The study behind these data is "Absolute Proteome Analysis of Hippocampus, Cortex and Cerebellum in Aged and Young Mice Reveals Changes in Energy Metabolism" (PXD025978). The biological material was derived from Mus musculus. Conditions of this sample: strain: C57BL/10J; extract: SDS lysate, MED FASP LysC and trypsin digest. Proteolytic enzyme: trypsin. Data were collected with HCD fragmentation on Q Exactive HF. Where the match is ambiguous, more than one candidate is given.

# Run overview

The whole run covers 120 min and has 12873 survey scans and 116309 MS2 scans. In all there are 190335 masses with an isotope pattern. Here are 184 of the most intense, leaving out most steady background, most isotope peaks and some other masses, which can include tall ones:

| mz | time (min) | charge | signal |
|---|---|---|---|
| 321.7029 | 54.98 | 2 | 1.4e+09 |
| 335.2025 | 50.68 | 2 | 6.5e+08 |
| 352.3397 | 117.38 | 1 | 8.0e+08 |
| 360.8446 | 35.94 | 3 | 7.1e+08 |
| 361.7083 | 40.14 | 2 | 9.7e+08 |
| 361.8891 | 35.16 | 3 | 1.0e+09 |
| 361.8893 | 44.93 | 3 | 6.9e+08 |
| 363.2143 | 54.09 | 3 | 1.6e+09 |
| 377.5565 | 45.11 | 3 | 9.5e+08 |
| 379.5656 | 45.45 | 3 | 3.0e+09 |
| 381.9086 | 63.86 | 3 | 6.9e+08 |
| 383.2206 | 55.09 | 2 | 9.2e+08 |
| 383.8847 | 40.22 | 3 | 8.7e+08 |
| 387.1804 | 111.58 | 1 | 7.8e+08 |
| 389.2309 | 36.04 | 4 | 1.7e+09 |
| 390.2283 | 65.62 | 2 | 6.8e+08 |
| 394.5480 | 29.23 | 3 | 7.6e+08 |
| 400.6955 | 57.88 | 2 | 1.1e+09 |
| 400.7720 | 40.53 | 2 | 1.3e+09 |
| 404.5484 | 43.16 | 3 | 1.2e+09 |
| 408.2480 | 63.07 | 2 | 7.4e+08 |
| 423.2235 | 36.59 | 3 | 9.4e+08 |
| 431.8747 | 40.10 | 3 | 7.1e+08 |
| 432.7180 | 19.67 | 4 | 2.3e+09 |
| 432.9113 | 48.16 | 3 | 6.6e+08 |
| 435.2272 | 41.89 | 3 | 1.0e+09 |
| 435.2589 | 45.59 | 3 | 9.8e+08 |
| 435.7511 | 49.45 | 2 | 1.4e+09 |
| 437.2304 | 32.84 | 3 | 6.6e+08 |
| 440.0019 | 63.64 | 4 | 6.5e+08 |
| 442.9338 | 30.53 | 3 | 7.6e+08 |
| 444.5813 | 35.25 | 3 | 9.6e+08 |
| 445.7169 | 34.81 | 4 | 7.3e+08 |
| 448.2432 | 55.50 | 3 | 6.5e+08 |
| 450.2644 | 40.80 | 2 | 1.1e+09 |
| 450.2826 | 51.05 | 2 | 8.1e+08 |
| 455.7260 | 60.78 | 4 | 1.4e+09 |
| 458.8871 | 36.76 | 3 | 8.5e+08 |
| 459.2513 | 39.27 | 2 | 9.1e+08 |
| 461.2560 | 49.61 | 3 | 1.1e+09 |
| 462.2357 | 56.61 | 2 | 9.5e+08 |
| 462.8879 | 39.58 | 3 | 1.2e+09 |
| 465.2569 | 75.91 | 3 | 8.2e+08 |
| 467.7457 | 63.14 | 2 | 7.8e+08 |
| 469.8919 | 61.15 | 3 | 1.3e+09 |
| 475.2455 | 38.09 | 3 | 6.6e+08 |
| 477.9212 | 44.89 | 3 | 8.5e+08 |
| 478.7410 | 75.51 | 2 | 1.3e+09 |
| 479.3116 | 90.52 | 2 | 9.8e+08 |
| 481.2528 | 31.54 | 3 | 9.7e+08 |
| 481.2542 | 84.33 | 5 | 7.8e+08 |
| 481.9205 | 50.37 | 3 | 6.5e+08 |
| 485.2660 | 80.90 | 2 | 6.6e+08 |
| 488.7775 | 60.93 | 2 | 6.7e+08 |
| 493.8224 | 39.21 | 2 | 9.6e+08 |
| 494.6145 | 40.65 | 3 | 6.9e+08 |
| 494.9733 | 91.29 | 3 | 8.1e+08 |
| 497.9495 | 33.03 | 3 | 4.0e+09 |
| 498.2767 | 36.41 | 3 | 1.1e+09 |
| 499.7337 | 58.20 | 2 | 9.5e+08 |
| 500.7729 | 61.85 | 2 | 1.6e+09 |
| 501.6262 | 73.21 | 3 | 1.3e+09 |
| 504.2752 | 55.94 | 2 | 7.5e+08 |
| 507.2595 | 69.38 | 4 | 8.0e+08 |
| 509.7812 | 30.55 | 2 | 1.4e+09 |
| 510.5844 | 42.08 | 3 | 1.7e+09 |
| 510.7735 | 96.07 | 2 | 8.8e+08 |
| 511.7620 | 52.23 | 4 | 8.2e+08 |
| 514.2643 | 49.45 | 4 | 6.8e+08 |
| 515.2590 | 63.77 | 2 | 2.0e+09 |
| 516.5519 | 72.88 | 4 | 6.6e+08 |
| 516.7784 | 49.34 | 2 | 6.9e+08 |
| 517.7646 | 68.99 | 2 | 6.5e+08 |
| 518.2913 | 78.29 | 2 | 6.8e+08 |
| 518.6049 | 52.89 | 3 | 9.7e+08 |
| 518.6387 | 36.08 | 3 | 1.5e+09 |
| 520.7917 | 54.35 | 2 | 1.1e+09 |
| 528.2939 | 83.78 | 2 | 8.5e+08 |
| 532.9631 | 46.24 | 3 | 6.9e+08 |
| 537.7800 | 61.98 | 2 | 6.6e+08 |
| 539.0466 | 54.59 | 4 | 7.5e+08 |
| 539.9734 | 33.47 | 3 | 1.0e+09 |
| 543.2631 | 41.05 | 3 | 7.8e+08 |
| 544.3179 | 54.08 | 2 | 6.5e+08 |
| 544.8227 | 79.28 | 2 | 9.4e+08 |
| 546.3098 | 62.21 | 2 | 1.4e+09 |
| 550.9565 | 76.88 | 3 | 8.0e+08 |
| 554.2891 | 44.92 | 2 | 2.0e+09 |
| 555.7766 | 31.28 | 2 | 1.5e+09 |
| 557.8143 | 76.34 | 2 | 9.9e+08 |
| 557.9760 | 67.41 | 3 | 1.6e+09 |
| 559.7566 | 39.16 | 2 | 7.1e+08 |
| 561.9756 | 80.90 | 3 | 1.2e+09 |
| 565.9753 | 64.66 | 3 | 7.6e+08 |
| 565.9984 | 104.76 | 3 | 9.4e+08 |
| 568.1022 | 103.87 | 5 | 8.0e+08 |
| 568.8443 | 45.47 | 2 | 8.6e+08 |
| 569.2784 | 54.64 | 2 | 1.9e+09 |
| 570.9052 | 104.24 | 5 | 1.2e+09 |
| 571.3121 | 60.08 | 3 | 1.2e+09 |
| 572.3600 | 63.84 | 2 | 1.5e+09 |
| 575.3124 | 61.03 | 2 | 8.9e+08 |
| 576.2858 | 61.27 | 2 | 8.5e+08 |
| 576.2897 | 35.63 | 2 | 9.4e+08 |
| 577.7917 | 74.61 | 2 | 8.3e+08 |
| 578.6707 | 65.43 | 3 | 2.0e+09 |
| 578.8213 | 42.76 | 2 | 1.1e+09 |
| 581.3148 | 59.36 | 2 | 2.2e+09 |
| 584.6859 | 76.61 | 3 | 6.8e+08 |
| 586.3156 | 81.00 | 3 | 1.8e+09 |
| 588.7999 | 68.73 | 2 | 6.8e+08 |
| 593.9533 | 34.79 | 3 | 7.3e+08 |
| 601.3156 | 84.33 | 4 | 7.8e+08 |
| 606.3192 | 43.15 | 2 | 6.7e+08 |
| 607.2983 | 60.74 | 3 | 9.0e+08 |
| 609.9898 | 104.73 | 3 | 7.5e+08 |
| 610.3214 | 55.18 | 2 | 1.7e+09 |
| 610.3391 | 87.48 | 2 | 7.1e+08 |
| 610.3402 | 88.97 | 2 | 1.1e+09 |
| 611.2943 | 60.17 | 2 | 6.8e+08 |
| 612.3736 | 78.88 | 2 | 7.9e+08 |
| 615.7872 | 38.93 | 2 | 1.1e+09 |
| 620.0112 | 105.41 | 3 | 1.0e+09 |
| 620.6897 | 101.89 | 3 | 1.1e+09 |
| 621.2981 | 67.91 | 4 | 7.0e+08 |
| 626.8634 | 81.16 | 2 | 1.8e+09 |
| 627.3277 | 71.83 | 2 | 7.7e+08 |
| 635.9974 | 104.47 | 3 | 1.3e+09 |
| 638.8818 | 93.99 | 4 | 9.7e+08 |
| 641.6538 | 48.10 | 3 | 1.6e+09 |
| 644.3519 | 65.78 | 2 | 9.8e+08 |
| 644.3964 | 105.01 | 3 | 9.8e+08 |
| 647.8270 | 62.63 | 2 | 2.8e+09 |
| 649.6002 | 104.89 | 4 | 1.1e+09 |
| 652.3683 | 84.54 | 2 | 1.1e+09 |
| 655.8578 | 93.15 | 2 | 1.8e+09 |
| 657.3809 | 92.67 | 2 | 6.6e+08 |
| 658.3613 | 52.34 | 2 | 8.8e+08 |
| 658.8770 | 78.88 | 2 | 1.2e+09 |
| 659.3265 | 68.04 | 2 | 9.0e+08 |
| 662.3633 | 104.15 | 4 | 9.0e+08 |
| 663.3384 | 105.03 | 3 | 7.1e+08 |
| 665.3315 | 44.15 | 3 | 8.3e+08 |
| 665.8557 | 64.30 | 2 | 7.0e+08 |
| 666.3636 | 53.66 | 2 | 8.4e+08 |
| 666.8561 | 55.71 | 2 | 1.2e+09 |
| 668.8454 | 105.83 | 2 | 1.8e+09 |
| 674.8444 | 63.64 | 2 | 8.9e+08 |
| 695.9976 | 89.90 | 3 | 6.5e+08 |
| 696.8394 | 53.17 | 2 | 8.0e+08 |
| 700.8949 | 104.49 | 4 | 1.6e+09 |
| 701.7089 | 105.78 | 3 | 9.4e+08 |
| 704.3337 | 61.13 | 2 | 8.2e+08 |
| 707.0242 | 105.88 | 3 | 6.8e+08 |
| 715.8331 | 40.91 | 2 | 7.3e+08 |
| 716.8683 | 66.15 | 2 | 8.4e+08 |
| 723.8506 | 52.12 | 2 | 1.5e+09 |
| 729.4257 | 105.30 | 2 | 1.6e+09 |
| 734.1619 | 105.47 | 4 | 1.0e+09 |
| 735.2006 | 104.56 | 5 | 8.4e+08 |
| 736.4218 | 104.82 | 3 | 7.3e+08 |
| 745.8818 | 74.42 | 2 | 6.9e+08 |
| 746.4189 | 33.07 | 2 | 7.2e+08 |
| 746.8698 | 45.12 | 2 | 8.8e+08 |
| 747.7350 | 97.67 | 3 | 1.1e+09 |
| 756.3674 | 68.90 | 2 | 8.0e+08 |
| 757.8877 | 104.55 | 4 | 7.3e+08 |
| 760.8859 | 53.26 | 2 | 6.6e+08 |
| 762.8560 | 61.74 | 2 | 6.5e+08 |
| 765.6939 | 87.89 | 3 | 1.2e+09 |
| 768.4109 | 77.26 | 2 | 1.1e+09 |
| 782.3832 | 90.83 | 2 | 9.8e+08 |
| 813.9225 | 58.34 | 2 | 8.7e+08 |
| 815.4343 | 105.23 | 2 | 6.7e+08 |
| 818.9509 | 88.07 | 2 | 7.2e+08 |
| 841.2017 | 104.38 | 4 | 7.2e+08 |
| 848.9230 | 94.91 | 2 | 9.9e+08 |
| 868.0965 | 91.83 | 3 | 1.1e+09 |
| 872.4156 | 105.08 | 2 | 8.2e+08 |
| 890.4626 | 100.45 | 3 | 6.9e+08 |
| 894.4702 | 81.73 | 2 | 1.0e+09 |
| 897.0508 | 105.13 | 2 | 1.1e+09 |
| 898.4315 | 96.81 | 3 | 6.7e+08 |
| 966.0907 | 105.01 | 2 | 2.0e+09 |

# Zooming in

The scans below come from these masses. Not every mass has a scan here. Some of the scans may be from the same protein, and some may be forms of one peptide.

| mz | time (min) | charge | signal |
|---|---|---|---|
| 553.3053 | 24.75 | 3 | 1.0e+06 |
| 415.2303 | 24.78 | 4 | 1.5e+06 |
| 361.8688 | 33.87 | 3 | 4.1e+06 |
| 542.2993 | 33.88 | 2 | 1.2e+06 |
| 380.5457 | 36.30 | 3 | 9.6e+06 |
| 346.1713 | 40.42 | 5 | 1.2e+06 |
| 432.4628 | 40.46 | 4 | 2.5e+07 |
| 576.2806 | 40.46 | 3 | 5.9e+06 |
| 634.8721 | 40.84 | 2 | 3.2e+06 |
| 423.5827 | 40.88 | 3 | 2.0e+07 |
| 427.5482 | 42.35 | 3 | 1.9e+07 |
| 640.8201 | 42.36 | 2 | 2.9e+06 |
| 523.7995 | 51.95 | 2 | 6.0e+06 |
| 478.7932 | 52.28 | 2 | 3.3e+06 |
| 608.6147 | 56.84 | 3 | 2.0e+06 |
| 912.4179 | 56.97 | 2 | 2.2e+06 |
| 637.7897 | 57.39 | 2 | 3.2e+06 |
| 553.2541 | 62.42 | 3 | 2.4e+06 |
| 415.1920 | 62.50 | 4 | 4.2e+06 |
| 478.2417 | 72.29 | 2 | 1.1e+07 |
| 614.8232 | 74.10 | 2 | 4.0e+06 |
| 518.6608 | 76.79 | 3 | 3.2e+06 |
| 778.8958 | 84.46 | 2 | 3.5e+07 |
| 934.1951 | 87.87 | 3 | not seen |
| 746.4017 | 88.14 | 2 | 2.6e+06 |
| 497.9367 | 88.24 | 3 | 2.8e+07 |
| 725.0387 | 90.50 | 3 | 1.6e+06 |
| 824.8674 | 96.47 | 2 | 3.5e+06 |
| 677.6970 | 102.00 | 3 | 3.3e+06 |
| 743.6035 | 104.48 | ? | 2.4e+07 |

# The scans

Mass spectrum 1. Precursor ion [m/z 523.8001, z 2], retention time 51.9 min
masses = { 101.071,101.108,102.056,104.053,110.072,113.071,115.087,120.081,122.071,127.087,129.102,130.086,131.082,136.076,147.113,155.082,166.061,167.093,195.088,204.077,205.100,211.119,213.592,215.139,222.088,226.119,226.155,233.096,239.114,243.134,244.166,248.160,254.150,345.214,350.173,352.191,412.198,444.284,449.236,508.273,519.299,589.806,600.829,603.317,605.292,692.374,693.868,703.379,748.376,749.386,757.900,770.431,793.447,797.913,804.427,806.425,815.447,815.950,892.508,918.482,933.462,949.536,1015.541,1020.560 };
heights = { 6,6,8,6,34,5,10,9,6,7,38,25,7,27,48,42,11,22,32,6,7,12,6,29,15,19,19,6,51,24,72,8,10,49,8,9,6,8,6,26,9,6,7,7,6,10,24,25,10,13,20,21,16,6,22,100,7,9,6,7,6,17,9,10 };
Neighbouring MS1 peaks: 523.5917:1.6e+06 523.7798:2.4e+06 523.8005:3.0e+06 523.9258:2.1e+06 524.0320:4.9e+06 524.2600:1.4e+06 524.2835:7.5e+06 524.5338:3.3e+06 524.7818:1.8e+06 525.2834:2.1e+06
First choice: PGVSYVVPTK, 0.99
Protein: Mast/stem cell growth factor receptor Kit (Kit, P05532)
Peak annotations: 101.108 -> imm. K, 127.087 -> a(2), 129.102 -> y(1)-H2O, 130.086 -> y(1)-NH3, 136.076 -> imm. Y, 147.113 -> y(1), 155.082 -> b(2), 226.155 -> a(3), 248.160 -> y(2), 254.150 -> b(3), 345.214 -> y(3), 350.173 -> internal VSY, 444.284 -> y(4), 449.236 -> internal VSYV, 603.317 -> b(6), 793.447 -> y(7), 892.508 -> y(8), 949.536 -> y(9)

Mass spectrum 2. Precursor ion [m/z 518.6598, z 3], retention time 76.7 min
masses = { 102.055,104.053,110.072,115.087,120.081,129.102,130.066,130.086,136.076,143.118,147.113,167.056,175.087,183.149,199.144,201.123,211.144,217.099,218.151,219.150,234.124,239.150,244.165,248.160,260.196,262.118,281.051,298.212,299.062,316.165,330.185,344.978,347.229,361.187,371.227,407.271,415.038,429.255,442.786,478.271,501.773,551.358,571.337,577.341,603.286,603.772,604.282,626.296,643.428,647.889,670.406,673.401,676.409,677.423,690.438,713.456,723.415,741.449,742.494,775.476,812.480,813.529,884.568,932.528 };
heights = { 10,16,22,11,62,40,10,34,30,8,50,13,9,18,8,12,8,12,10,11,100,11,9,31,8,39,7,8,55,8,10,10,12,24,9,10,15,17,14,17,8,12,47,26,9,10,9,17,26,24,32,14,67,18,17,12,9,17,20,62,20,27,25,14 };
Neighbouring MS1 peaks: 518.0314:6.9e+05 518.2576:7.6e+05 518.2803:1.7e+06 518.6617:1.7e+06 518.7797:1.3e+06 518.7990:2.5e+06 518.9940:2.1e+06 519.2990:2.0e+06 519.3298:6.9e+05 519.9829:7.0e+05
First choice: VRPFAVAAVLRNIK, 0.99
Protein: Phenylalanine--tRNA ligase beta subunit (Farsb, Q9WUA2)
Peak annotations: 120.081 -> b(2)-NH3^2+, 129.102 -> y(1)-H2O, 130.086 -> y(1)-NH3, 147.113 -> y(1), 239.150 -> b(2)-NH3, 260.196 -> y(2), 316.165 -> internal PFA, 371.227 -> b(7)^2+, 407.271 -> y(7)^2+, 442.786 -> y(8)^2+, 571.337 -> b(5), 643.428 -> y(5), 647.889 -> b(12)^2+, 670.406 -> b(6), 741.449 -> b(7), 742.494 -> y(6), 812.480 -> b(8), 813.529 -> y(7), 884.568 -> y(8)

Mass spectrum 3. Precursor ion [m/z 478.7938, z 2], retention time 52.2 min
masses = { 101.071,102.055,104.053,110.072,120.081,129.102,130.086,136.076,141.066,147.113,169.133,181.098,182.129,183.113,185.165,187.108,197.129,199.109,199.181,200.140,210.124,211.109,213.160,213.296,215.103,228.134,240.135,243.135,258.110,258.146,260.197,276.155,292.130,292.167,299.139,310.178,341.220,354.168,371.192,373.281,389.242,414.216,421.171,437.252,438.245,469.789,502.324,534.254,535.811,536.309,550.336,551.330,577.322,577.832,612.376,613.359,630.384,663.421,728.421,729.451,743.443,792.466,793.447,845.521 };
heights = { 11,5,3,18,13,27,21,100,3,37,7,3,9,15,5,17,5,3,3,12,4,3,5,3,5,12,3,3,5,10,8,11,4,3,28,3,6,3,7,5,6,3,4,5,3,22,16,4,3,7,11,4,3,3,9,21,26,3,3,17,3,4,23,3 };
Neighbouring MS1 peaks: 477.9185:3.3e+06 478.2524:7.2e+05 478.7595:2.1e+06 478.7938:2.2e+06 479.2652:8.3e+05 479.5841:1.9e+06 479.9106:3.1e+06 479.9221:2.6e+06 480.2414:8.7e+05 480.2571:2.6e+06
First choice: QVVQLIEK, 0.99
Protein: Mast/stem cell growth factor receptor Kit (Kit, P05532)
Peak annotations: 101.071 -> a(1), 102.055 -> imm. E, 129.102 -> y(1)-H2O, 130.086 -> y(1)-NH3, 147.113 -> y(1), 200.140 -> a(2), 210.124 -> b(2)-H2O, 211.109 -> b(2)-NH3, 228.134 -> b(2), 243.135 -> internal IE, 258.146 -> y(2)-H2O, 276.155 -> y(2), 310.178 -> b(3)-NH3, 341.220 -> internal VQL, 389.242 -> y(3), 437.252 -> b(4)-H2O, 469.789 -> parent-H2O^2+, 502.324 -> y(4), 550.336 -> b(5)-H2O, 612.376 -> y(5)-H2O, 613.359 -> y(5)-NH3, 630.384 -> y(5), 663.421 -> b(6)-H2O, 729.451 -> y(6), 792.466 -> b(7)-H2O, 793.447 -> b(7)-NH3

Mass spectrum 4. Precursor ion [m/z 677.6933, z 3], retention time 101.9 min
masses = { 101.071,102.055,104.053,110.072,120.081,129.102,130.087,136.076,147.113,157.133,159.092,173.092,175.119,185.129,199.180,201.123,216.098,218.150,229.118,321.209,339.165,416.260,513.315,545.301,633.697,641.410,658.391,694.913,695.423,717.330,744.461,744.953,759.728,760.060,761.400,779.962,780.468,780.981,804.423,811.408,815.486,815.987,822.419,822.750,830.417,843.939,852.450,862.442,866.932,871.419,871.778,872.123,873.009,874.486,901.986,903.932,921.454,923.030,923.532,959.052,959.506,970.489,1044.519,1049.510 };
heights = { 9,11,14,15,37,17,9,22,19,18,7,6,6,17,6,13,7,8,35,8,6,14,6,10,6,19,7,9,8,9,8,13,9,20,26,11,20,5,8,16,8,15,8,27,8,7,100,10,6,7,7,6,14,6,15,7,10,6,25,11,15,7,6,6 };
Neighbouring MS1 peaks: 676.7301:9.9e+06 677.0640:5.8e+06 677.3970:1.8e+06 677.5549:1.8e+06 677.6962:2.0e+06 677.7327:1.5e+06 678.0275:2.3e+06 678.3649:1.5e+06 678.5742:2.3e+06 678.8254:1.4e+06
First choice: IDVPANRYDLLCLEGLAR, 0.99
Protein: Phenylalanine--tRNA ligase beta subunit (Farsb, Q9WUA2)
Peak annotations: 102.055 -> imm. E, 136.076 -> imm. Y, 175.119 -> y(1), 201.123 -> a(2), 229.118 -> b(2), 416.260 -> y(4), 545.301 -> y(5), 658.391 -> y(6), 717.330 -> internal PANRYD, 761.400 -> y(7), 843.939 -> y(15)-NH3^2+, 852.450 -> y(15)^2+, 874.486 -> y(8), 901.986 -> y(16)^2+, 959.506 -> y(17)^2+, 1044.519 -> b(9)

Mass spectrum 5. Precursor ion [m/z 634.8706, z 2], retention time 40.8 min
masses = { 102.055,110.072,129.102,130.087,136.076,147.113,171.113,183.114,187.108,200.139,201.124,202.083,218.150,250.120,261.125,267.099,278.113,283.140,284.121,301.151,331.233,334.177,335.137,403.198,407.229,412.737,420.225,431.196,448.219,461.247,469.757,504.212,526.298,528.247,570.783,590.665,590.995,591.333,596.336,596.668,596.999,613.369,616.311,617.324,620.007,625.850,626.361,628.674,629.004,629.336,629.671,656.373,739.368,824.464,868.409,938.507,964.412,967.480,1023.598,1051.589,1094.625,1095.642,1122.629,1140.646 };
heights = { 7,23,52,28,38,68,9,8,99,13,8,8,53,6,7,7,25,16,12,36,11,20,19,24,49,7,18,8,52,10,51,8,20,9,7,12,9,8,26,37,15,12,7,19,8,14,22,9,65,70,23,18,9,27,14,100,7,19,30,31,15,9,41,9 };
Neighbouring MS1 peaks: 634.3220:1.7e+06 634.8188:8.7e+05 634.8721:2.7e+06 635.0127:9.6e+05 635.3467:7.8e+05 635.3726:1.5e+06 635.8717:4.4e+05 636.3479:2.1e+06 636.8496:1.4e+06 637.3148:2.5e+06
First choice: VGIRETPANLAK, 0.90
Protein: Phenylalanine--tRNA ligase beta subunit (Farsb, Q9WUA2)
Peak annotations: 102.055 -> imm. E, 129.102 -> a(2), 130.087 -> y(1)-NH3, 147.113 -> y(1), 200.139 -> y(2)-H2O, 201.124 -> y(2)-NH3, 218.150 -> y(2), 283.140 -> internal PAN, 331.233 -> y(3), 412.737 -> b(8)^2+, 461.247 -> b(9)-NH3^2+, 469.757 -> b(9)^2+, 526.298 -> b(10)^2+, 596.336 -> y(6)-NH3, 613.369 -> y(6), 626.361 -> parent-NH3^2+, 656.373 -> b(6), 824.464 -> b(8), 938.507 -> b(9), 1023.598 -> a(10), 1051.589 -> b(10), 1094.625 -> y(10)-H2O, 1122.629 -> b(11)

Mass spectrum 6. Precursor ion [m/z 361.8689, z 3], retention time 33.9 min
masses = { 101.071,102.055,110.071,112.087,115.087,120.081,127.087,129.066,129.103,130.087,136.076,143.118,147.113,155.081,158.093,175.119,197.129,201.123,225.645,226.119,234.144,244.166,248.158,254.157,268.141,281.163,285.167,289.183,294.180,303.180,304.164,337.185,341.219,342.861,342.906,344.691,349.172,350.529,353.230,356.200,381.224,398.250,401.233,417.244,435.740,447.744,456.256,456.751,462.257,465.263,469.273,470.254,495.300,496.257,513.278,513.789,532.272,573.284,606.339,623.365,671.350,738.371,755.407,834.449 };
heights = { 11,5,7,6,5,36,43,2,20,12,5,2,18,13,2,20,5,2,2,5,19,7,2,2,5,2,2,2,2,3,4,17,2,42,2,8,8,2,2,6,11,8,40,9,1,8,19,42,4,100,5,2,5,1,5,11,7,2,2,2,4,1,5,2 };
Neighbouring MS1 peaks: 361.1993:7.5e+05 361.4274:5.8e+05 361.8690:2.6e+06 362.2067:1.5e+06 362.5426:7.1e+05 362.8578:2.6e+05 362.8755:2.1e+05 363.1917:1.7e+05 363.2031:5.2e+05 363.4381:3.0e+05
First choice: GPQIRDLER, 0.99
Protein: Probable ATP-dependent RNA helicase DDX5 (Ddx5, Q61656) (or a close relative)
Peak annotations: 101.071 -> imm. Q, 102.055 -> imm. E, 112.087 -> imm. R-NH3, 127.087 -> a(2), 155.081 -> b(2), 158.093 -> y(1)-NH3, 175.119 -> y(1), 226.119 -> internal PQ, 304.164 -> y(2), 342.861 -> y(8)^3+, 344.691 -> y(5)^2+, 398.250 -> internal QIR, 401.233 -> y(6)^2+, 417.244 -> y(3), 456.256 -> y(7)-H2O^2+, 456.751 -> y(7)-NH3^2+, 465.263 -> y(7)^2+, 495.300 -> internal PQIR, 513.278 -> internal QIRD, 513.789 -> y(8)^2+, 532.272 -> y(4), 671.350 -> y(5)-NH3

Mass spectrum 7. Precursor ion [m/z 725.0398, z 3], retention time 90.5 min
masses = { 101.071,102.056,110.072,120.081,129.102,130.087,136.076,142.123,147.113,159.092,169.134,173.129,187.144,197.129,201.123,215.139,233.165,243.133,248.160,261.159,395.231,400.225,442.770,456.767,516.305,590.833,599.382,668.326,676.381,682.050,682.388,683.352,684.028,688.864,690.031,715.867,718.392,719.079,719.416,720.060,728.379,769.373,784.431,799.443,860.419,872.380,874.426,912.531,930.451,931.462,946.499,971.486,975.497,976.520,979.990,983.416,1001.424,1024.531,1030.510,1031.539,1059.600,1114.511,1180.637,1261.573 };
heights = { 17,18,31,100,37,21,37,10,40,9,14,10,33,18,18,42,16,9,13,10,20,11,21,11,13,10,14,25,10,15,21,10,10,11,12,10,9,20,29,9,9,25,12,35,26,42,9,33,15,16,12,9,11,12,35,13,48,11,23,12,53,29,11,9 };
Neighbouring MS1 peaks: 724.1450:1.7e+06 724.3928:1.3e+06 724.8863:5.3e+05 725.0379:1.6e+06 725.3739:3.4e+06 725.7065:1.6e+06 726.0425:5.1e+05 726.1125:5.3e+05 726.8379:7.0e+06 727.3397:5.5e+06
First choice: ITVNTRNIFIECTGTDFTK, 0.99
Protein: Phenylalanine--tRNA ligase beta subunit (Farsb, Q9WUA2)
Peak annotations: 102.056 -> imm. E, 120.081 -> imm. F, 129.102 -> y(1)-H2O, 130.087 -> y(1)-NH3, 147.113 -> y(1), 173.129 -> internal TV-CO, 187.144 -> a(2), 197.129 -> b(2)-H2O, 201.123 -> internal TV, 215.139 -> b(2), 233.165 -> internal IF-CO, 243.133 -> internal IE, 248.160 -> y(2), 261.159 -> internal IF, 395.231 -> y(3), 400.225 -> b(7)^2+, 456.767 -> b(8)^2+, 668.326 -> y(6), 769.373 -> y(7), 799.443 -> b(7), 872.380 -> y(8), 912.531 -> b(8), 930.451 -> y(16)^2+, 979.990 -> y(17)^2+, 983.416 -> y(9)-H2O, 1001.424 -> y(9), 1030.510 -> y(18)^2+, 1059.600 -> b(9), 1114.511 -> y(10), 1261.573 -> y(11)

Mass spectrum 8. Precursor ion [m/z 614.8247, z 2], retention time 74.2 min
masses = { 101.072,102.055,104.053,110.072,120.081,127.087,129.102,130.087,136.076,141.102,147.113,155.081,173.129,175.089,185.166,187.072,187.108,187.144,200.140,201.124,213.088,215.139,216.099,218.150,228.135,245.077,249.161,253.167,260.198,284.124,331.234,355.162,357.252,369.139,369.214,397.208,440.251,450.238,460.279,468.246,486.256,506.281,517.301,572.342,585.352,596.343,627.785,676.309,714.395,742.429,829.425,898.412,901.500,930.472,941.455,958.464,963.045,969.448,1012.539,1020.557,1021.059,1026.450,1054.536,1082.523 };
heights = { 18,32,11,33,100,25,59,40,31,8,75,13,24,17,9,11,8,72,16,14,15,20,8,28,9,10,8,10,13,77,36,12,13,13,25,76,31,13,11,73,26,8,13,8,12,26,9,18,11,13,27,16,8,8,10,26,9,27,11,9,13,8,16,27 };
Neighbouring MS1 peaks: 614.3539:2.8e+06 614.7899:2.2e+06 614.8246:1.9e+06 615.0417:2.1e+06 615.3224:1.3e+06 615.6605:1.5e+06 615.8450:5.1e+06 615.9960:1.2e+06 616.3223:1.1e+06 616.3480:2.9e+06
First choice: [Gln->pyro-Glu]-QAGEMIREALK, 0.75
Protein: Inositol monophosphatase 1 (Impa1, O55023), if the peptide is right
Peak annotations: 101.072 -> imm. Q, 102.055 -> imm. E, 104.053 -> imm. M, 129.102 -> y(1)-H2O, 130.087 -> y(1)-NH3, 147.113 -> y(1), 155.081 -> a(2), 260.198 -> y(2), 331.234 -> y(3), 369.139 -> b(4), 460.279 -> y(4), 898.412 -> b(8), 941.455 -> a(9), 969.448 -> b(9), 1054.536 -> a(10), 1082.523 -> b(10)

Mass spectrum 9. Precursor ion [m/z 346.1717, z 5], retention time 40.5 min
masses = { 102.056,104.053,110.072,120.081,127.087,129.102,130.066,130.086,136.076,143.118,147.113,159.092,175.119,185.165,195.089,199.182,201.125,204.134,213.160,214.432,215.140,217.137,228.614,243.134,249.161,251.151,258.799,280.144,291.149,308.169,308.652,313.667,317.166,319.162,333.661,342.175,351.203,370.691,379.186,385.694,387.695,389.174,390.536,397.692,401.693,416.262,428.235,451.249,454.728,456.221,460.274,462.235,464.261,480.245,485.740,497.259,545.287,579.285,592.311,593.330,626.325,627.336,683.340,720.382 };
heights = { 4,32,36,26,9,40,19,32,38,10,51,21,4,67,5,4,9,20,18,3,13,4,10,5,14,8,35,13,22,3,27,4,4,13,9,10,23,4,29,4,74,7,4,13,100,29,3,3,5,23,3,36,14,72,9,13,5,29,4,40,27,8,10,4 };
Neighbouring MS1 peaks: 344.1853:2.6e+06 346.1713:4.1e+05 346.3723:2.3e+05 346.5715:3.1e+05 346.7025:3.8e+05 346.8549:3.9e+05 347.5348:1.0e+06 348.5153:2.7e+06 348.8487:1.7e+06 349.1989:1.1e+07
First choice: MRRDGWPAMGIHGDK, 0.99
Protein: Probable ATP-dependent RNA helicase DDX5 (Ddx5, Q61656)
Peak annotations: 104.053 -> imm. M, 110.072 -> imm. H, 129.102 -> y(1)-H2O, 130.086 -> y(1)-NH3, 147.113 -> y(1), 159.092 -> imm. W, 228.614 -> y(4)^2+, 280.144 -> b(4)^2+, 308.652 -> b(5)^2+, 313.667 -> y(6)^2+, 319.162 -> y(3), 379.186 -> y(7)^2+, 401.693 -> b(6)^2+, 428.235 -> internal RRD, 456.221 -> y(4), 485.740 -> b(8)^2+, 626.325 -> y(6)

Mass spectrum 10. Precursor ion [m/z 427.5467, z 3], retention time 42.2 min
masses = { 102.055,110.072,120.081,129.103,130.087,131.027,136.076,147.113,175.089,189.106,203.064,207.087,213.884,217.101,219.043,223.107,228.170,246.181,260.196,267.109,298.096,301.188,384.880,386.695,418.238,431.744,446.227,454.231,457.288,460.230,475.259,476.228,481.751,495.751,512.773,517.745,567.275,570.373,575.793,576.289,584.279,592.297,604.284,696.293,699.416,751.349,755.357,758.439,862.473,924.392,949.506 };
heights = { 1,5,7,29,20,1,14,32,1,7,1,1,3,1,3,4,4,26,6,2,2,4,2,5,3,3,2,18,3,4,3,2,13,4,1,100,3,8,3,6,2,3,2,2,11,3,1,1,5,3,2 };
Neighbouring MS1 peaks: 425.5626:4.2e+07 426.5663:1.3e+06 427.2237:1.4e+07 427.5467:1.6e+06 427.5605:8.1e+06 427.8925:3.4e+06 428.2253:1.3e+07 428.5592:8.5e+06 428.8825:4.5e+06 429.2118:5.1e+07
First choice: LCDSYEIRPGK, 0.90
Protein: Heterogeneous nuclear ribonucleoprotein Q (Hnrnpr, Q8VHM5)
Peak annotations: 102.055 -> imm. E, 129.103 -> y(1)-H2O, 130.087 -> y(1)-NH3, 136.076 -> imm. Y, 147.113 -> y(1), 189.106 -> a(2), 217.101 -> b(2), 301.188 -> y(3), 431.744 -> y(7)^2+, 457.288 -> y(4), 475.259 -> y(8)^2+, 570.373 -> y(5), 584.279 -> y(10)^2+, 699.416 -> y(6), 862.473 -> y(7), 949.506 -> y(8)

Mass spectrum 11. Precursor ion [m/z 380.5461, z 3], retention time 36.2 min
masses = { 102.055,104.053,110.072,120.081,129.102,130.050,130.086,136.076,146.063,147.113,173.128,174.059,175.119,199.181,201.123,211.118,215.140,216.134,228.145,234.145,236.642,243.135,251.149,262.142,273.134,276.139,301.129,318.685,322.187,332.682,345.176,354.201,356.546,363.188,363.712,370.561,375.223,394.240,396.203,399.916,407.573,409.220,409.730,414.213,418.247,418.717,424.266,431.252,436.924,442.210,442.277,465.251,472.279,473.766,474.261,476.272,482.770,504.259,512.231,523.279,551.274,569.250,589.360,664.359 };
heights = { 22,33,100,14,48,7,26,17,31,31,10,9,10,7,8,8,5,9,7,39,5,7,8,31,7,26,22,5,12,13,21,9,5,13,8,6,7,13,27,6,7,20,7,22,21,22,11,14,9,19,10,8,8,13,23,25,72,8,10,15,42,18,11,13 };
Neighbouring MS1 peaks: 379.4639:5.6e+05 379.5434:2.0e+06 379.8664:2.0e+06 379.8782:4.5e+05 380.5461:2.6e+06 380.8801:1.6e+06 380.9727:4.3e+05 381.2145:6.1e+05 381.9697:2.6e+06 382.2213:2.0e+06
First choice: HYLHIIESK, 0.99
Protein: Phenylalanine--tRNA ligase beta subunit (Farsb, Q9WUA2)
Peak annotations: 102.055 -> imm. E, 110.072 -> imm. H, 129.102 -> y(1)-H2O, 130.086 -> y(1)-NH3, 136.076 -> imm. Y, 147.113 -> y(1), 215.140 -> internal IE-CO, 216.134 -> y(2)-H2O, 234.145 -> y(2), 243.135 -> internal IE, 251.149 -> internal LH, 273.134 -> a(2), 276.139 -> b(4)^2+, 301.129 -> b(2), 332.682 -> b(5)^2+, 345.176 -> y(3)-H2O, 363.188 -> y(3), 363.712 -> y(6)^2+, 396.203 -> b(3)-H2O, 414.213 -> b(3), 476.272 -> y(4), 523.279 -> a(4), 551.274 -> b(4), 589.360 -> y(5), 664.359 -> b(5)

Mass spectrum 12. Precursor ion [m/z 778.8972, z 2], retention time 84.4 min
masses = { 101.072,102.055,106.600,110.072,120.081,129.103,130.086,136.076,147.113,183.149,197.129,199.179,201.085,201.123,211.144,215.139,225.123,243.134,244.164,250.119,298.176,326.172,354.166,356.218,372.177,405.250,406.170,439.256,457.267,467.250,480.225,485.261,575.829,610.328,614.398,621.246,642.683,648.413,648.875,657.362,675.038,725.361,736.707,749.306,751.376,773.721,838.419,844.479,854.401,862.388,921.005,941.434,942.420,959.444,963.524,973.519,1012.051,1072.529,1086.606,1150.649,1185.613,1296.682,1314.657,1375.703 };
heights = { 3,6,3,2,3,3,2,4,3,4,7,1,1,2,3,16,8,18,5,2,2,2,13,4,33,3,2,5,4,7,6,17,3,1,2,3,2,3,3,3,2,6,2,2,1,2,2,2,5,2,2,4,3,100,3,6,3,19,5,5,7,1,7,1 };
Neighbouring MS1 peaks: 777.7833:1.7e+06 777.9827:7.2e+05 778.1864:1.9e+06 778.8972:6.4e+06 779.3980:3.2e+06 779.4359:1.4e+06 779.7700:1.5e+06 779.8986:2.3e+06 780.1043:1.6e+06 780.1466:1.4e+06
First choice: EIEIIPLQRDDES, 0.99
Protein: Inositol monophosphatase 1 (Impa1, O55023)
Peak annotations: 101.072 -> imm. Q, 102.055 -> a(1), 183.149 -> internal IP-CO, 211.144 -> internal IP, 215.139 -> a(2), 225.123 -> b(2)-H2O, 243.134 -> b(2), 354.166 -> b(3)-H2O, 356.218 -> internal IEI, 372.177 -> b(3), 457.267 -> a(4), 467.250 -> b(4)-H2O, 480.225 -> y(8)^2+, 485.261 -> b(4), 610.328 -> internal PLQRD, 621.246 -> y(5), 725.361 -> internal PLQRDD, 749.306 -> y(6), 862.388 -> y(7), 941.434 -> y(8)-H2O, 942.420 -> y(8)-NH3, 959.444 -> y(8), 1072.529 -> y(9), 1185.613 -> y(10), 1314.657 -> y(11)

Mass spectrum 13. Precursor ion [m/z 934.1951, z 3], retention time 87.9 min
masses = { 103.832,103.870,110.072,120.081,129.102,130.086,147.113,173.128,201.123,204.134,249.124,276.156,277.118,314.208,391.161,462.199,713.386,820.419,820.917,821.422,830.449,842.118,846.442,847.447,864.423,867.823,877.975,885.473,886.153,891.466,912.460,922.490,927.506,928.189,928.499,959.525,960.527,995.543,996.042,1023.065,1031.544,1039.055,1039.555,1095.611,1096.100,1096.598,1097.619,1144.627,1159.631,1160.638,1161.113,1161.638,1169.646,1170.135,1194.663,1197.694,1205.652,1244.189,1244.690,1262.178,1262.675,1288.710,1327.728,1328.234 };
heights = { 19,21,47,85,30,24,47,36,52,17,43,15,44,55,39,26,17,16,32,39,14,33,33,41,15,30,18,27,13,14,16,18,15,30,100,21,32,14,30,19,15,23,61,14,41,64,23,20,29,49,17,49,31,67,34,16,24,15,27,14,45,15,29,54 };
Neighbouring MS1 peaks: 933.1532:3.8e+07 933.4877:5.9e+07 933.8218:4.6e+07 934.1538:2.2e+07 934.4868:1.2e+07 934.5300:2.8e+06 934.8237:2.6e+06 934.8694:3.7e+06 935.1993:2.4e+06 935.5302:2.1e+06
First choice: SLLVTELGSSRKPETLRIVLSNMEK, 0.90
Protein: Inositol monophosphatase 1 (Impa1, O55023)
Peak annotations: 129.102 -> y(1)-H2O, 130.086 -> y(1)-NH3, 147.113 -> y(1), 173.128 -> a(2), 201.123 -> b(2), 276.156 -> y(2), 314.208 -> b(3), 820.419 -> y(7), 928.189 -> parent-H2O^3+, 1023.065 -> y(18)^2+, 1194.663 -> y(21)^2+, 1197.694 -> b(22)^2+, 1244.189 -> y(22)^2+, 1244.690 -> y(22)^2+ M+1, 1327.728 -> b(24)^2+, 1328.234 -> b(24)^2+ M+1
Likely co-fragmented peptide: FENAFLSHVISQHQSLLGNIRSDGK/3 at m/z 933.15, with 204.134 -> y(2), 277.118 -> b(2), 391.161 -> b(3), 462.199 -> b(4), 846.442 -> y(8), 959.525 -> y(9)

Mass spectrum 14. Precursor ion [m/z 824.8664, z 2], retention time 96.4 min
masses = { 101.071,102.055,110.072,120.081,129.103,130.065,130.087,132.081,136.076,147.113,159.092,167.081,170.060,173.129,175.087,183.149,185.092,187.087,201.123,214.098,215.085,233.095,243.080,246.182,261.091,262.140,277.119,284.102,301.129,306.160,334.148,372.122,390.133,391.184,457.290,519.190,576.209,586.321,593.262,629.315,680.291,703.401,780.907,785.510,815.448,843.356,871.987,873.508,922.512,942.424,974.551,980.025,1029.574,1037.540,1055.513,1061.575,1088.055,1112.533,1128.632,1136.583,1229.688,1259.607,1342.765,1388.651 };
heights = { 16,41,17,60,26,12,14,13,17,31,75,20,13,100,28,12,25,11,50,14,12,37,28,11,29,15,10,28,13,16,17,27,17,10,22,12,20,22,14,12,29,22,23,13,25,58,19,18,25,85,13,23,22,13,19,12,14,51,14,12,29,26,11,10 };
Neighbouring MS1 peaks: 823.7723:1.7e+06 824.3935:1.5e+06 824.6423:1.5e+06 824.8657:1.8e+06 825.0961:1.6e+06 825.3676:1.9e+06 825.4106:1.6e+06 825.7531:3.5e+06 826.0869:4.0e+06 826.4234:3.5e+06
First choice: EMEFGIVYSCVEDK, 0.99
Protein: Inositol monophosphatase 1 (Impa1, O55023)
Peak annotations: 102.055 -> a(1), 120.081 -> imm. F, 129.103 -> y(1)-H2O, 130.087 -> y(1)-NH3, 136.076 -> imm. Y, 147.113 -> y(1), 233.095 -> a(2), 243.080 -> b(2)-H2O, 261.091 -> b(2), 262.140 -> y(2), 277.119 -> internal EF, 372.122 -> b(3)-H2O, 390.133 -> b(3), 391.184 -> y(3), 519.190 -> b(4)-H2O, 576.209 -> b(5)-H2O, 593.262 -> y(5), 680.291 -> y(6), 843.356 -> y(7), 942.424 -> y(8), 1055.513 -> y(9), 1112.533 -> y(10), 1259.607 -> y(11), 1388.651 -> y(12)

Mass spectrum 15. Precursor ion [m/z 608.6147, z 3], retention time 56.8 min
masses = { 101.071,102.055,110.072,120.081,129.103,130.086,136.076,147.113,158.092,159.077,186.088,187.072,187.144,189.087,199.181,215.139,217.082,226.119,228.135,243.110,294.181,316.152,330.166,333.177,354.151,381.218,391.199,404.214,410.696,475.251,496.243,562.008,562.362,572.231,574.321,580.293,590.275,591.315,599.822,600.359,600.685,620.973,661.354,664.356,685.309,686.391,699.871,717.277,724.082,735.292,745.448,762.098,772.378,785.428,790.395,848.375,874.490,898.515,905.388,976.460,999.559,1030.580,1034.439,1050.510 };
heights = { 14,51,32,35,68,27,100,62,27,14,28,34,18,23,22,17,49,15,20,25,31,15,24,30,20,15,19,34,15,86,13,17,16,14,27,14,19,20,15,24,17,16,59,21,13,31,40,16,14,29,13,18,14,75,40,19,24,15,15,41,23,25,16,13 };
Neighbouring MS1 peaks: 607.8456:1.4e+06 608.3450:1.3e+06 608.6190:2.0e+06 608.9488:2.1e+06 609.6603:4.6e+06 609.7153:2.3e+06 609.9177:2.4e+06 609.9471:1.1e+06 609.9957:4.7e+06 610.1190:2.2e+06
First choice: YPCHSFIGEESVAAGEK, 0.99
Protein: Inositol monophosphatase 1 (Impa1, O55023)
Peak annotations: 102.055 -> imm. E, 110.072 -> imm. H, 120.081 -> imm. F, 129.103 -> y(1)-H2O, 130.086 -> y(1)-NH3, 136.076 -> imm. Y, 147.113 -> y(1), 159.077 -> internal GE-CO, 187.072 -> internal GE, 189.087 -> internal ES-CO, 217.082 -> internal ES, 243.110 -> b(2)-H2O, 316.152 -> y(3)-NH3, 333.177 -> y(3), 404.214 -> y(4), 475.251 -> y(5), 572.231 -> internal PCHSF, 574.321 -> y(6), 661.354 -> y(7), 685.309 -> internal PCHSFI, 717.277 -> b(6)-H2O, 735.292 -> b(6), 772.378 -> y(8)-H2O, 790.395 -> y(8), 848.375 -> b(7), 905.388 -> b(8), 976.460 -> y(10), 1034.439 -> b(9)

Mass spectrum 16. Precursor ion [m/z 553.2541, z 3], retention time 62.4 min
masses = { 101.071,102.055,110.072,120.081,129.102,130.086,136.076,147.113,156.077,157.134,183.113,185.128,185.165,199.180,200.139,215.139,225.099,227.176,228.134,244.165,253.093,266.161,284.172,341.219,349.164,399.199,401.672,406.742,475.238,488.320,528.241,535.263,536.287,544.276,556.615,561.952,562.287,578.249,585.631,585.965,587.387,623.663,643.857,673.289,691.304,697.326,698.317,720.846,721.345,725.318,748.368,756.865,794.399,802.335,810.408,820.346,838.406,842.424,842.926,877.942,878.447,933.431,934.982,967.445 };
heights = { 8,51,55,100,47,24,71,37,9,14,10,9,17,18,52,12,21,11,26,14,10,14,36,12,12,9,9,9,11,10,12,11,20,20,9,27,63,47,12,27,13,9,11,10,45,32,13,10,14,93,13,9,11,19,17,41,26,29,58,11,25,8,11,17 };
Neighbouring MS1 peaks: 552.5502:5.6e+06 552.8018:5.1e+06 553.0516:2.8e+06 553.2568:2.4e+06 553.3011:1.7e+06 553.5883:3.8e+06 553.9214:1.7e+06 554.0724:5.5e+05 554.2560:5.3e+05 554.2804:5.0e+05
First choice: NRGFCFLEYEDHK, 0.99
Protein: Heterogeneous nuclear ribonucleoprotein Q (Hnrnpr, Q8VHM5)
Peak annotations: 102.055 -> imm. E, 110.072 -> imm. H, 120.081 -> imm. F, 129.102 -> y(1)-H2O, 130.086 -> y(1)-NH3, 136.076 -> imm. Y, 147.113 -> y(1), 156.077 -> b(3)-NH3^2+, 225.099 -> internal DH-CO, 253.093 -> internal DH, 266.161 -> y(2)-H2O, 284.172 -> y(2), 399.199 -> y(3), 401.672 -> y(6)-H2O^2+, 475.238 -> b(4), 528.241 -> y(4), 578.249 -> b(5), 673.289 -> y(5)-H2O, 691.304 -> y(5), 697.326 -> a(6), 725.318 -> b(6), 802.335 -> y(6)-H2O, 810.408 -> a(7), 820.346 -> y(6), 838.406 -> b(7), 933.431 -> y(7), 967.445 -> b(8)

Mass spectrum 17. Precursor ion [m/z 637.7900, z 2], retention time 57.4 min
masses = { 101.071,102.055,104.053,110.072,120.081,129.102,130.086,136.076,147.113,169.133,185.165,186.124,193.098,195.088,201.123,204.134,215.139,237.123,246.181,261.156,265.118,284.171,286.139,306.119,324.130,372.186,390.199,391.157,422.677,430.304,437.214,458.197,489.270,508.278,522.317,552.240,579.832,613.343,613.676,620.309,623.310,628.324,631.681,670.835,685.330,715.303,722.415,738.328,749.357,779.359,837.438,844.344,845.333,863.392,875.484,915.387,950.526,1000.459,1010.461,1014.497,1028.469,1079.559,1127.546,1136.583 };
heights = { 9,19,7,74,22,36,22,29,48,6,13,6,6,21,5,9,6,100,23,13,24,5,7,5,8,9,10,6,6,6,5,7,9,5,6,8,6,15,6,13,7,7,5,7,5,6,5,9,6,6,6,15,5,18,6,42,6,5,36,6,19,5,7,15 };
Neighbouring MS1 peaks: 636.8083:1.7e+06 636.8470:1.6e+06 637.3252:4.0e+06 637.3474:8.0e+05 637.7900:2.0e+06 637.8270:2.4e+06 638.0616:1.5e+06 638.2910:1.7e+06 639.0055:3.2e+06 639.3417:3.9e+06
First choice: TYFNEMVENK, 0.99
Protein: Mast/stem cell growth factor receptor Kit (Kit, P05532)
Peak annotations: 102.055 -> imm. E, 104.053 -> imm. M, 120.081 -> imm. F, 129.102 -> y(1)-H2O, 130.086 -> y(1)-NH3, 136.076 -> imm. Y, 147.113 -> y(1), 237.123 -> a(2), 261.156 -> y(2), 265.118 -> b(2), 372.186 -> y(3)-H2O, 390.199 -> y(3), 489.270 -> y(4), 620.309 -> y(5), 749.357 -> y(6), 863.392 -> y(7), 1010.461 -> y(8)
Likely co-fragmented peptide: HGEIDYEAIVK/2 at m/z 637.33, with 195.088 -> b(2), 246.181 -> y(2), 324.130 -> b(3), 430.304 -> y(4), 437.214 -> b(4), 552.240 -> b(5), 715.303 -> b(6), 837.438 -> y(7), 844.344 -> b(7), 915.387 -> b(8), 950.526 -> y(8), 1028.469 -> b(9), 1079.559 -> y(9), 1136.583 -> y(10)

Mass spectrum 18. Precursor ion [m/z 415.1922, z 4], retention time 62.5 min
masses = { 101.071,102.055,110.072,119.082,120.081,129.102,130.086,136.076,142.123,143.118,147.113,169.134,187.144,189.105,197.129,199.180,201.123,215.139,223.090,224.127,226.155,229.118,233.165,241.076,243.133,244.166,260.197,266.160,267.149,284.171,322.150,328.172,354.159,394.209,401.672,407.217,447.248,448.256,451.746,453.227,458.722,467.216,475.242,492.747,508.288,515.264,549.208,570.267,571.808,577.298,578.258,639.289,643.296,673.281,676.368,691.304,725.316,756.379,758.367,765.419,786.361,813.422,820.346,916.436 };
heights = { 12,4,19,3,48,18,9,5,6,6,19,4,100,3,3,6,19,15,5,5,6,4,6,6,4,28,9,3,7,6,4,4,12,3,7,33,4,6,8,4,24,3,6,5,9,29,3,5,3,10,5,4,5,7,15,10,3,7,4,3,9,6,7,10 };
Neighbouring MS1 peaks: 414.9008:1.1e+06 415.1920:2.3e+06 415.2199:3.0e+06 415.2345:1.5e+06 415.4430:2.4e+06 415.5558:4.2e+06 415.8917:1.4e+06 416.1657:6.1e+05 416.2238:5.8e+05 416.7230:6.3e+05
The same neutral mass as scan 16, at another charge and at about the same time. The peaks in common include scan 16's b(4), b(5), b(6), y(1), y(2), y(5) and y(6).
First choice: NRGFCFLEYEDHK, 0.99
Protein: Heterogeneous nuclear ribonucleoprotein Q (Hnrnpr, Q8VHM5)
Peak annotations: 102.055 -> imm. E, 110.072 -> imm. H, 120.081 -> imm. F, 129.102 -> y(1)-H2O, 130.086 -> y(1)-NH3, 136.076 -> imm. Y, 147.113 -> y(1), 229.118 -> b(4)-H2O^2+, 266.160 -> y(2)-H2O, 267.149 -> y(2)-NH3, 284.171 -> y(2), 328.172 -> b(3), 354.159 -> b(6)-H2O^2+, 401.672 -> y(6)-H2O^2+, 447.248 -> a(4), 467.216 -> y(7)^2+, 475.242 -> b(4), 578.258 -> b(5), 691.304 -> y(5), 725.316 -> b(6), 820.346 -> y(6)

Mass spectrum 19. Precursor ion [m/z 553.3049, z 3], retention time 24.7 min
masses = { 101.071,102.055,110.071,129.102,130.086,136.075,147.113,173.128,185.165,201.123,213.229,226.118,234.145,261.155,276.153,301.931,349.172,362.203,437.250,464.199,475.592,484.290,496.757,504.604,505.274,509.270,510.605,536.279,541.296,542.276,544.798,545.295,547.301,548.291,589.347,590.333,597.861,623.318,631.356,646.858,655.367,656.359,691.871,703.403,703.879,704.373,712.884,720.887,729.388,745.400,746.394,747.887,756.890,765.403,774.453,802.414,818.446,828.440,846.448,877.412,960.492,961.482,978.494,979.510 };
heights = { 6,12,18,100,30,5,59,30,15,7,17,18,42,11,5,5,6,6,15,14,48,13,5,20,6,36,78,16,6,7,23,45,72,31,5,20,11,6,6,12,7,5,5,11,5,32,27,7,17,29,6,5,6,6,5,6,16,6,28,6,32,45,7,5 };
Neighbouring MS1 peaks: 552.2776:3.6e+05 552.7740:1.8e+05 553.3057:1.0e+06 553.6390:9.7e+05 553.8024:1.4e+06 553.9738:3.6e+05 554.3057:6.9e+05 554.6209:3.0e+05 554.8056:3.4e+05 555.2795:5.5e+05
First choice: SILLSRRPRDDDSK, 0.85
Protein: Neuroendocrine convertase 2 (Pcsk2, P21661)
Peak annotations: 129.102 -> y(1)-H2O, 130.086 -> y(1)-NH3, 147.113 -> y(1), 173.128 -> a(2), 201.123 -> b(2), 234.145 -> y(2), 349.172 -> y(3), 464.199 -> y(4), 547.301 -> parent-H2O^3+, 589.347 -> b(10)-NH3^2+, 597.861 -> b(10)^2+, 646.858 -> b(11)-NH3^2+, 655.367 -> b(11)^2+, 703.879 -> b(12)-H2O^2+, 704.373 -> b(12)-NH3^2+, 712.884 -> b(12)^2+, 720.887 -> y(12)-NH3^2+, 729.388 -> y(12)^2+, 747.887 -> b(13)-NH3^2+

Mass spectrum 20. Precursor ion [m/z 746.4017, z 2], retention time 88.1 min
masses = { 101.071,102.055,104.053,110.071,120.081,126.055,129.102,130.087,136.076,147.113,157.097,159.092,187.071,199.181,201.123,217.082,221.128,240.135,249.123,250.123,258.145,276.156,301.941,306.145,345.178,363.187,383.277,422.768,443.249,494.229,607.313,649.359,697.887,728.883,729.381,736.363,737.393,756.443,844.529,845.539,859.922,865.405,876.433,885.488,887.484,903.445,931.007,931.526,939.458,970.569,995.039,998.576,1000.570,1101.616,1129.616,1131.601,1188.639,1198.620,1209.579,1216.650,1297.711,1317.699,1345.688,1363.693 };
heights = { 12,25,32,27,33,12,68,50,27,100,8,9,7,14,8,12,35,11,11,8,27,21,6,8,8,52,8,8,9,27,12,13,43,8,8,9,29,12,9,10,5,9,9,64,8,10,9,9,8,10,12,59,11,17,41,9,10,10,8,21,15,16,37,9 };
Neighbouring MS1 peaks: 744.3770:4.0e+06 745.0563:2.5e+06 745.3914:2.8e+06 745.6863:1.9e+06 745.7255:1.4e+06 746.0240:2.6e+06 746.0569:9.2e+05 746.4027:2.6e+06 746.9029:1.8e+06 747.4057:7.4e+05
First choice: LIRLMEEIMSEK, 0.99
Protein: Probable ATP-dependent RNA helicase DDX5 (Ddx5, Q61656)
Peak annotations: 102.055 -> imm. E, 104.053 -> imm. M, 129.102 -> y(1)-H2O, 130.087 -> y(1)-NH3, 147.113 -> y(1), 199.181 -> a(2), 217.082 -> internal SE, 258.145 -> y(2)-H2O, 276.156 -> y(2), 345.178 -> y(3)-H2O, 363.187 -> y(3), 383.277 -> b(3), 443.249 -> b(7)^2+, 494.229 -> y(4), 607.313 -> y(5), 736.363 -> y(6), 737.393 -> parent-H2O^2+, 756.443 -> b(6), 865.405 -> y(7), 885.488 -> b(7), 998.576 -> b(8), 1101.616 -> a(9), 1129.616 -> b(9), 1216.650 -> b(10), 1317.699 -> a(11), 1345.688 -> b(11)

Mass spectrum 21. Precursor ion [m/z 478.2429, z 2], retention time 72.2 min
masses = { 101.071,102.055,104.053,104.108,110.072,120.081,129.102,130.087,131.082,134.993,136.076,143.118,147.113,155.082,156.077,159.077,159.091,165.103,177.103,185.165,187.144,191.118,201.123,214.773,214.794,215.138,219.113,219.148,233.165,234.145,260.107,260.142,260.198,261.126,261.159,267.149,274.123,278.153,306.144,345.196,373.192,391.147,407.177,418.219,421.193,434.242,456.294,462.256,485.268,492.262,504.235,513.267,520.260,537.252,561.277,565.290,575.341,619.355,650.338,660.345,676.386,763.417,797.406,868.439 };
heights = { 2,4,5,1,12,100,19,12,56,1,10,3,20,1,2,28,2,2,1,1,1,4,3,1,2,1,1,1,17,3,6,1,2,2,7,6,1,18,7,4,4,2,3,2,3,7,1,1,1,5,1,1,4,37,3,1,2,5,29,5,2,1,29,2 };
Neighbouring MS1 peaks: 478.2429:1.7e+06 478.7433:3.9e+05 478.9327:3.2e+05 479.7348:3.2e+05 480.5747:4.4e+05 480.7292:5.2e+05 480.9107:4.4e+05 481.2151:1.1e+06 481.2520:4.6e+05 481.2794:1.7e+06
First choice: SAFLCGVMK, 0.99
Protein: Heterogeneous nuclear ribonucleoprotein Q (Hnrnpr, Q8VHM5)
Peak annotations: 104.053 -> imm. M, 120.081 -> imm. F, 129.102 -> y(1)-H2O, 130.087 -> y(1)-NH3, 131.082 -> a(2), 147.113 -> y(1), 159.077 -> b(2), 191.118 -> internal AF-CO, 219.113 -> internal AF, 233.165 -> internal FL-CO, 260.107 -> internal CGV, 260.142 -> y(2)-H2O, 261.126 -> y(2)-NH3, 261.159 -> internal FL, 274.123 -> internal LCG, 278.153 -> y(2), 306.144 -> b(3), 373.192 -> internal LCGV, 391.147 -> internal CGVM, 421.193 -> internal FLCG, 434.242 -> y(4), 504.235 -> b(5)-H2O, 537.252 -> y(5), 650.338 -> y(6), 797.406 -> y(7), 868.439 -> y(8)

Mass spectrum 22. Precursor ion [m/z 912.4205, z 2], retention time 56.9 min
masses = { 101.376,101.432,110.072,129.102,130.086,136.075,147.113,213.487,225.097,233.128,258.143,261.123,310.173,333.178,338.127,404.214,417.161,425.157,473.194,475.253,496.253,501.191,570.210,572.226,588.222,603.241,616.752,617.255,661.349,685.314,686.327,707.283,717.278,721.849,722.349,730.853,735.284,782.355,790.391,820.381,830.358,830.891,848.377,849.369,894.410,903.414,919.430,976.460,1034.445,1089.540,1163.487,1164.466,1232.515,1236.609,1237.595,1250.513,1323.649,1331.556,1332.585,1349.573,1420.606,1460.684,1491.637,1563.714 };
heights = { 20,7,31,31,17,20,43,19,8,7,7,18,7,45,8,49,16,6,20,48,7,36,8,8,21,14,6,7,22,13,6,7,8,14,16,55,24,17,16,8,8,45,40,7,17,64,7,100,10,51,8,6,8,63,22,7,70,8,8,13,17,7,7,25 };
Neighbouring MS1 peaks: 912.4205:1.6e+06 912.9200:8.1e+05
The same neutral mass as scan 15, at another charge and at about the same time. Shared peaks include that scan's b(9), y(1), y(3), y(4), y(5), y(7), y(8) and y(10).
First choice: YPCHSFIGEESVAAGEK, 0.99
Protein: Inositol monophosphatase 1 (Impa1, O55023)
Peak annotations: 110.072 -> imm. H, 129.102 -> y(1)-H2O, 130.086 -> y(1)-NH3, 136.075 -> imm. Y, 147.113 -> y(1), 225.097 -> internal HS, 233.128 -> a(2), 258.143 -> y(2)-H2O, 261.123 -> b(2), 333.178 -> y(3), 338.127 -> internal PCH, 404.214 -> y(4), 425.157 -> internal PCHS, 473.194 -> a(4), 475.253 -> y(5), 501.191 -> b(4), 570.210 -> b(5)-H2O, 572.226 -> internal PCHSF, 588.222 -> b(5), 616.752 -> b(11)-H2O^2+, 617.255 -> b(11)-H2O^2+ M+1, 661.349 -> y(7), 685.314 -> internal PCHSFI, 717.278 -> b(6)-H2O, 721.849 -> y(14)-H2O^2+, 722.349 -> y(14)-NH3^2+, 730.853 -> y(14)^2+, 735.284 -> b(6), 782.355 -> y(15)^2+, 790.391 -> y(8), 820.381 -> a(7), 830.358 -> b(7)-H2O, 830.891 -> y(16)^2+, 848.377 -> b(7), 903.414 -> parent-H2O^2+, 919.430 -> y(9), 976.460 -> y(10), 1034.445 -> b(9), 1089.540 -> y(11), 1163.487 -> b(10), 1232.515 -> b(11)-H2O, 1236.609 -> y(12), 1250.513 -> b(11), 1323.649 -> y(13), 1331.556 -> b(12)-H2O, 1349.573 -> b(12), 1420.606 -> b(13), 1460.684 -> y(14), 1491.637 -> b(14), 1563.714 -> y(15)

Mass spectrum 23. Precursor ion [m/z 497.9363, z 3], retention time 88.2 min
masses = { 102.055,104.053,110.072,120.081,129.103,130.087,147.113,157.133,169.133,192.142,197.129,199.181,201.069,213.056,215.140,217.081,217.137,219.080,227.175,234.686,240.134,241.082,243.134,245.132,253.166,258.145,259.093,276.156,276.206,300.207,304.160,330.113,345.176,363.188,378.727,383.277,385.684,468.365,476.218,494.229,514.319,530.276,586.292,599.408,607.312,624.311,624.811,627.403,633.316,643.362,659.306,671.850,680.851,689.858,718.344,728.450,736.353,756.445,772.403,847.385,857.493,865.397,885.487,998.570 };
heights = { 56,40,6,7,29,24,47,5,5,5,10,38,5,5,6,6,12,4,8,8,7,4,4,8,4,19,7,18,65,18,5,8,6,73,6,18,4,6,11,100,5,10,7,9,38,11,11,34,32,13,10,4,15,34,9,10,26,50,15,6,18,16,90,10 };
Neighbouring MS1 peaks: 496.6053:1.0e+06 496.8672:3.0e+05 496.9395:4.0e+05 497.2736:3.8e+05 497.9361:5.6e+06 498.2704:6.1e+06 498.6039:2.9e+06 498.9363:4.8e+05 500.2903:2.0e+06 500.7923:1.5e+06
Same neutral mass as scan 20, in a different charge state and at about the same time. The peaks in common include that scan's b(8), y(1), y(2), y(3), y(4), y(5), y(6) and y(7).
First choice: LIRLMEEIMSEK, 0.99
Protein: Probable ATP-dependent RNA helicase DDX5 (Ddx5, Q61656)
Peak annotations: 102.055 -> imm. E, 104.053 -> imm. M, 129.103 -> y(1)-H2O, 130.087 -> y(1)-NH3, 147.113 -> y(1), 192.142 -> b(3)^2+, 199.181 -> a(2), 201.069 -> internal MS-H2O, 215.140 -> internal EI-CO, 217.081 -> internal SE, 217.137 -> internal LM-CO, 219.080 -> internal MS, 227.175 -> b(2), 241.082 -> internal EE-H2O, 243.134 -> internal EI, 245.132 -> internal LM, 258.145 -> y(2)-H2O, 259.093 -> internal EE, 276.156 -> y(2), 304.160 -> y(5)^2+, 345.176 -> y(3)-H2O, 363.188 -> y(3), 378.727 -> b(6)^2+, 383.277 -> b(3), 476.218 -> y(4)-H2O, 494.229 -> y(4), 514.319 -> internal IRLM, 530.276 -> internal RLME, 599.408 -> a(5), 607.312 -> y(5), 624.311 -> y(10)-H2O^2+, 624.811 -> y(10)-H2O^2+ M+1, 627.403 -> b(5), 633.316 -> y(10)^2+, 680.851 -> y(11)-H2O^2+, 689.858 -> y(11)^2+, 718.344 -> y(6)-H2O, 728.450 -> a(6), 736.353 -> y(6), 756.445 -> b(6), 847.385 -> y(7)-H2O, 857.493 -> a(7), 865.397 -> y(7), 885.487 -> b(7), 998.570 -> b(8)

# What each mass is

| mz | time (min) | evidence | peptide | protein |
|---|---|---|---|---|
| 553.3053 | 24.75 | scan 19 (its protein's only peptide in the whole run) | SILLSRRPRDDDSK | Pcsk2 (rests on one peptide) |
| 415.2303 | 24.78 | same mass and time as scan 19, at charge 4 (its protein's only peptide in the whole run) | SILLSRRPRDDDSK | Pcsk2 (rests on one peptide) |
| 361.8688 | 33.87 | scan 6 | GPQIRDLER | Ddx5 (or a close relative) |
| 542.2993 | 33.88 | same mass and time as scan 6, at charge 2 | GPQIRDLER | Ddx5 (or a close relative) |
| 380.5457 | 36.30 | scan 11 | HYLHIIESK | Farsb |
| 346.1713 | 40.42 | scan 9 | MRRDGWPAMGIHGDK | Ddx5 |
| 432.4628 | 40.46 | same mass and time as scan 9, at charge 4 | MRRDGWPAMGIHGDK | Ddx5 |
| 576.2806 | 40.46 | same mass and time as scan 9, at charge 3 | MRRDGWPAMGIHGDK | Ddx5 |
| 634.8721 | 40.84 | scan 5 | VGIRETPANLAK | Farsb |
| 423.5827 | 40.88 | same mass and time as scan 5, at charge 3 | VGIRETPANLAK | Farsb |
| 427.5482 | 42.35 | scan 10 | LCDSYEIRPGK | Hnrnpr |
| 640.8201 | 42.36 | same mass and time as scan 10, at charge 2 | LCDSYEIRPGK | Hnrnpr |
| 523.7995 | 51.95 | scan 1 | PGVSYVVPTK | Kit |
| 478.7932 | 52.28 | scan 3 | QVVQLIEK | Kit |
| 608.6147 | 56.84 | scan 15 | YPCHSFIGEESVAAGEK | Impa1 |
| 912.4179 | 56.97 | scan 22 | YPCHSFIGEESVAAGEK | Impa1 |
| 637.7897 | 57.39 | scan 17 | TYFNEMVENK | Kit |
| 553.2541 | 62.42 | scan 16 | NRGFCFLEYEDHK | Hnrnpr |
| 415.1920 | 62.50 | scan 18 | NRGFCFLEYEDHK | Hnrnpr |
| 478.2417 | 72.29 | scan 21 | SAFLCGVMK | Hnrnpr |
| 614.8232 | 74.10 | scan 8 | [Gln->pyro-Glu]-QAGEMIREALK (uncertain) | Impa1, if the peptide is right |
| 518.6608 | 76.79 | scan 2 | VRPFAVAAVLRNIK | Farsb |
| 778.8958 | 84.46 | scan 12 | EIEIIPLQRDDES | Impa1 |
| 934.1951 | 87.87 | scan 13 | SLLVTELGSSRKPETLRIVLSNMEK | Impa1 |
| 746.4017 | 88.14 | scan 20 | LIRLMEEIMSEK | Ddx5 |
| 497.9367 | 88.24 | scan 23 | LIRLMEEIMSEK | Ddx5 |
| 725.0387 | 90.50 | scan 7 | ITVNTRNIFIECTGTDFTK | Farsb |
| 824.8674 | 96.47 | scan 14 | EMEFGIVYSCVEDK | Impa1 |
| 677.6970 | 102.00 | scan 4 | IDVPANRYDLLCLEGLAR | Farsb |
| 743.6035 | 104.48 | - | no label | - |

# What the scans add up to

- Scans 1, 3 and 17: 3 peptides of Mast/stem cell growth factor receptor Kit (Kit, P05532). These scans cover residues 70-79, 728-737 and 921-928 of its 979 residues.
- Scans 2, 4, 5, 7 and 11: 5 peptides of Phenylalanine--tRNA ligase beta subunit (Farsb, Q9WUA2). These scans cover residues 65-82, 117-130, 209-217, 244-262 and 318-329 of its 589 residues.
- Scans 6, 9, 20 and 23: 3 peptides of Probable ATP-dependent RNA helicase DDX5 (Ddx5, Q61656). These scans cover residues 208-216, 329-340 and 361-375 of its 614 residues. 1 of the peptides could also come from a close relative.
- Scans 10, 16, 18 and 21: 3 peptides of Heterogeneous nuclear ribonucleoprotein Q (Hnrnpr, Q8VHM5). These scans cover residues 95-103, 225-235 and 288-300 of its 632 residues.
- Scans 12, 13, 14, 15 and 22: 4 peptides of Inositol monophosphatase 1 (Impa1, O55023). These scans cover residues 62-78, 116-129, 157-181 and 265-277 of its 277 residues. Scan 8 may belong here too.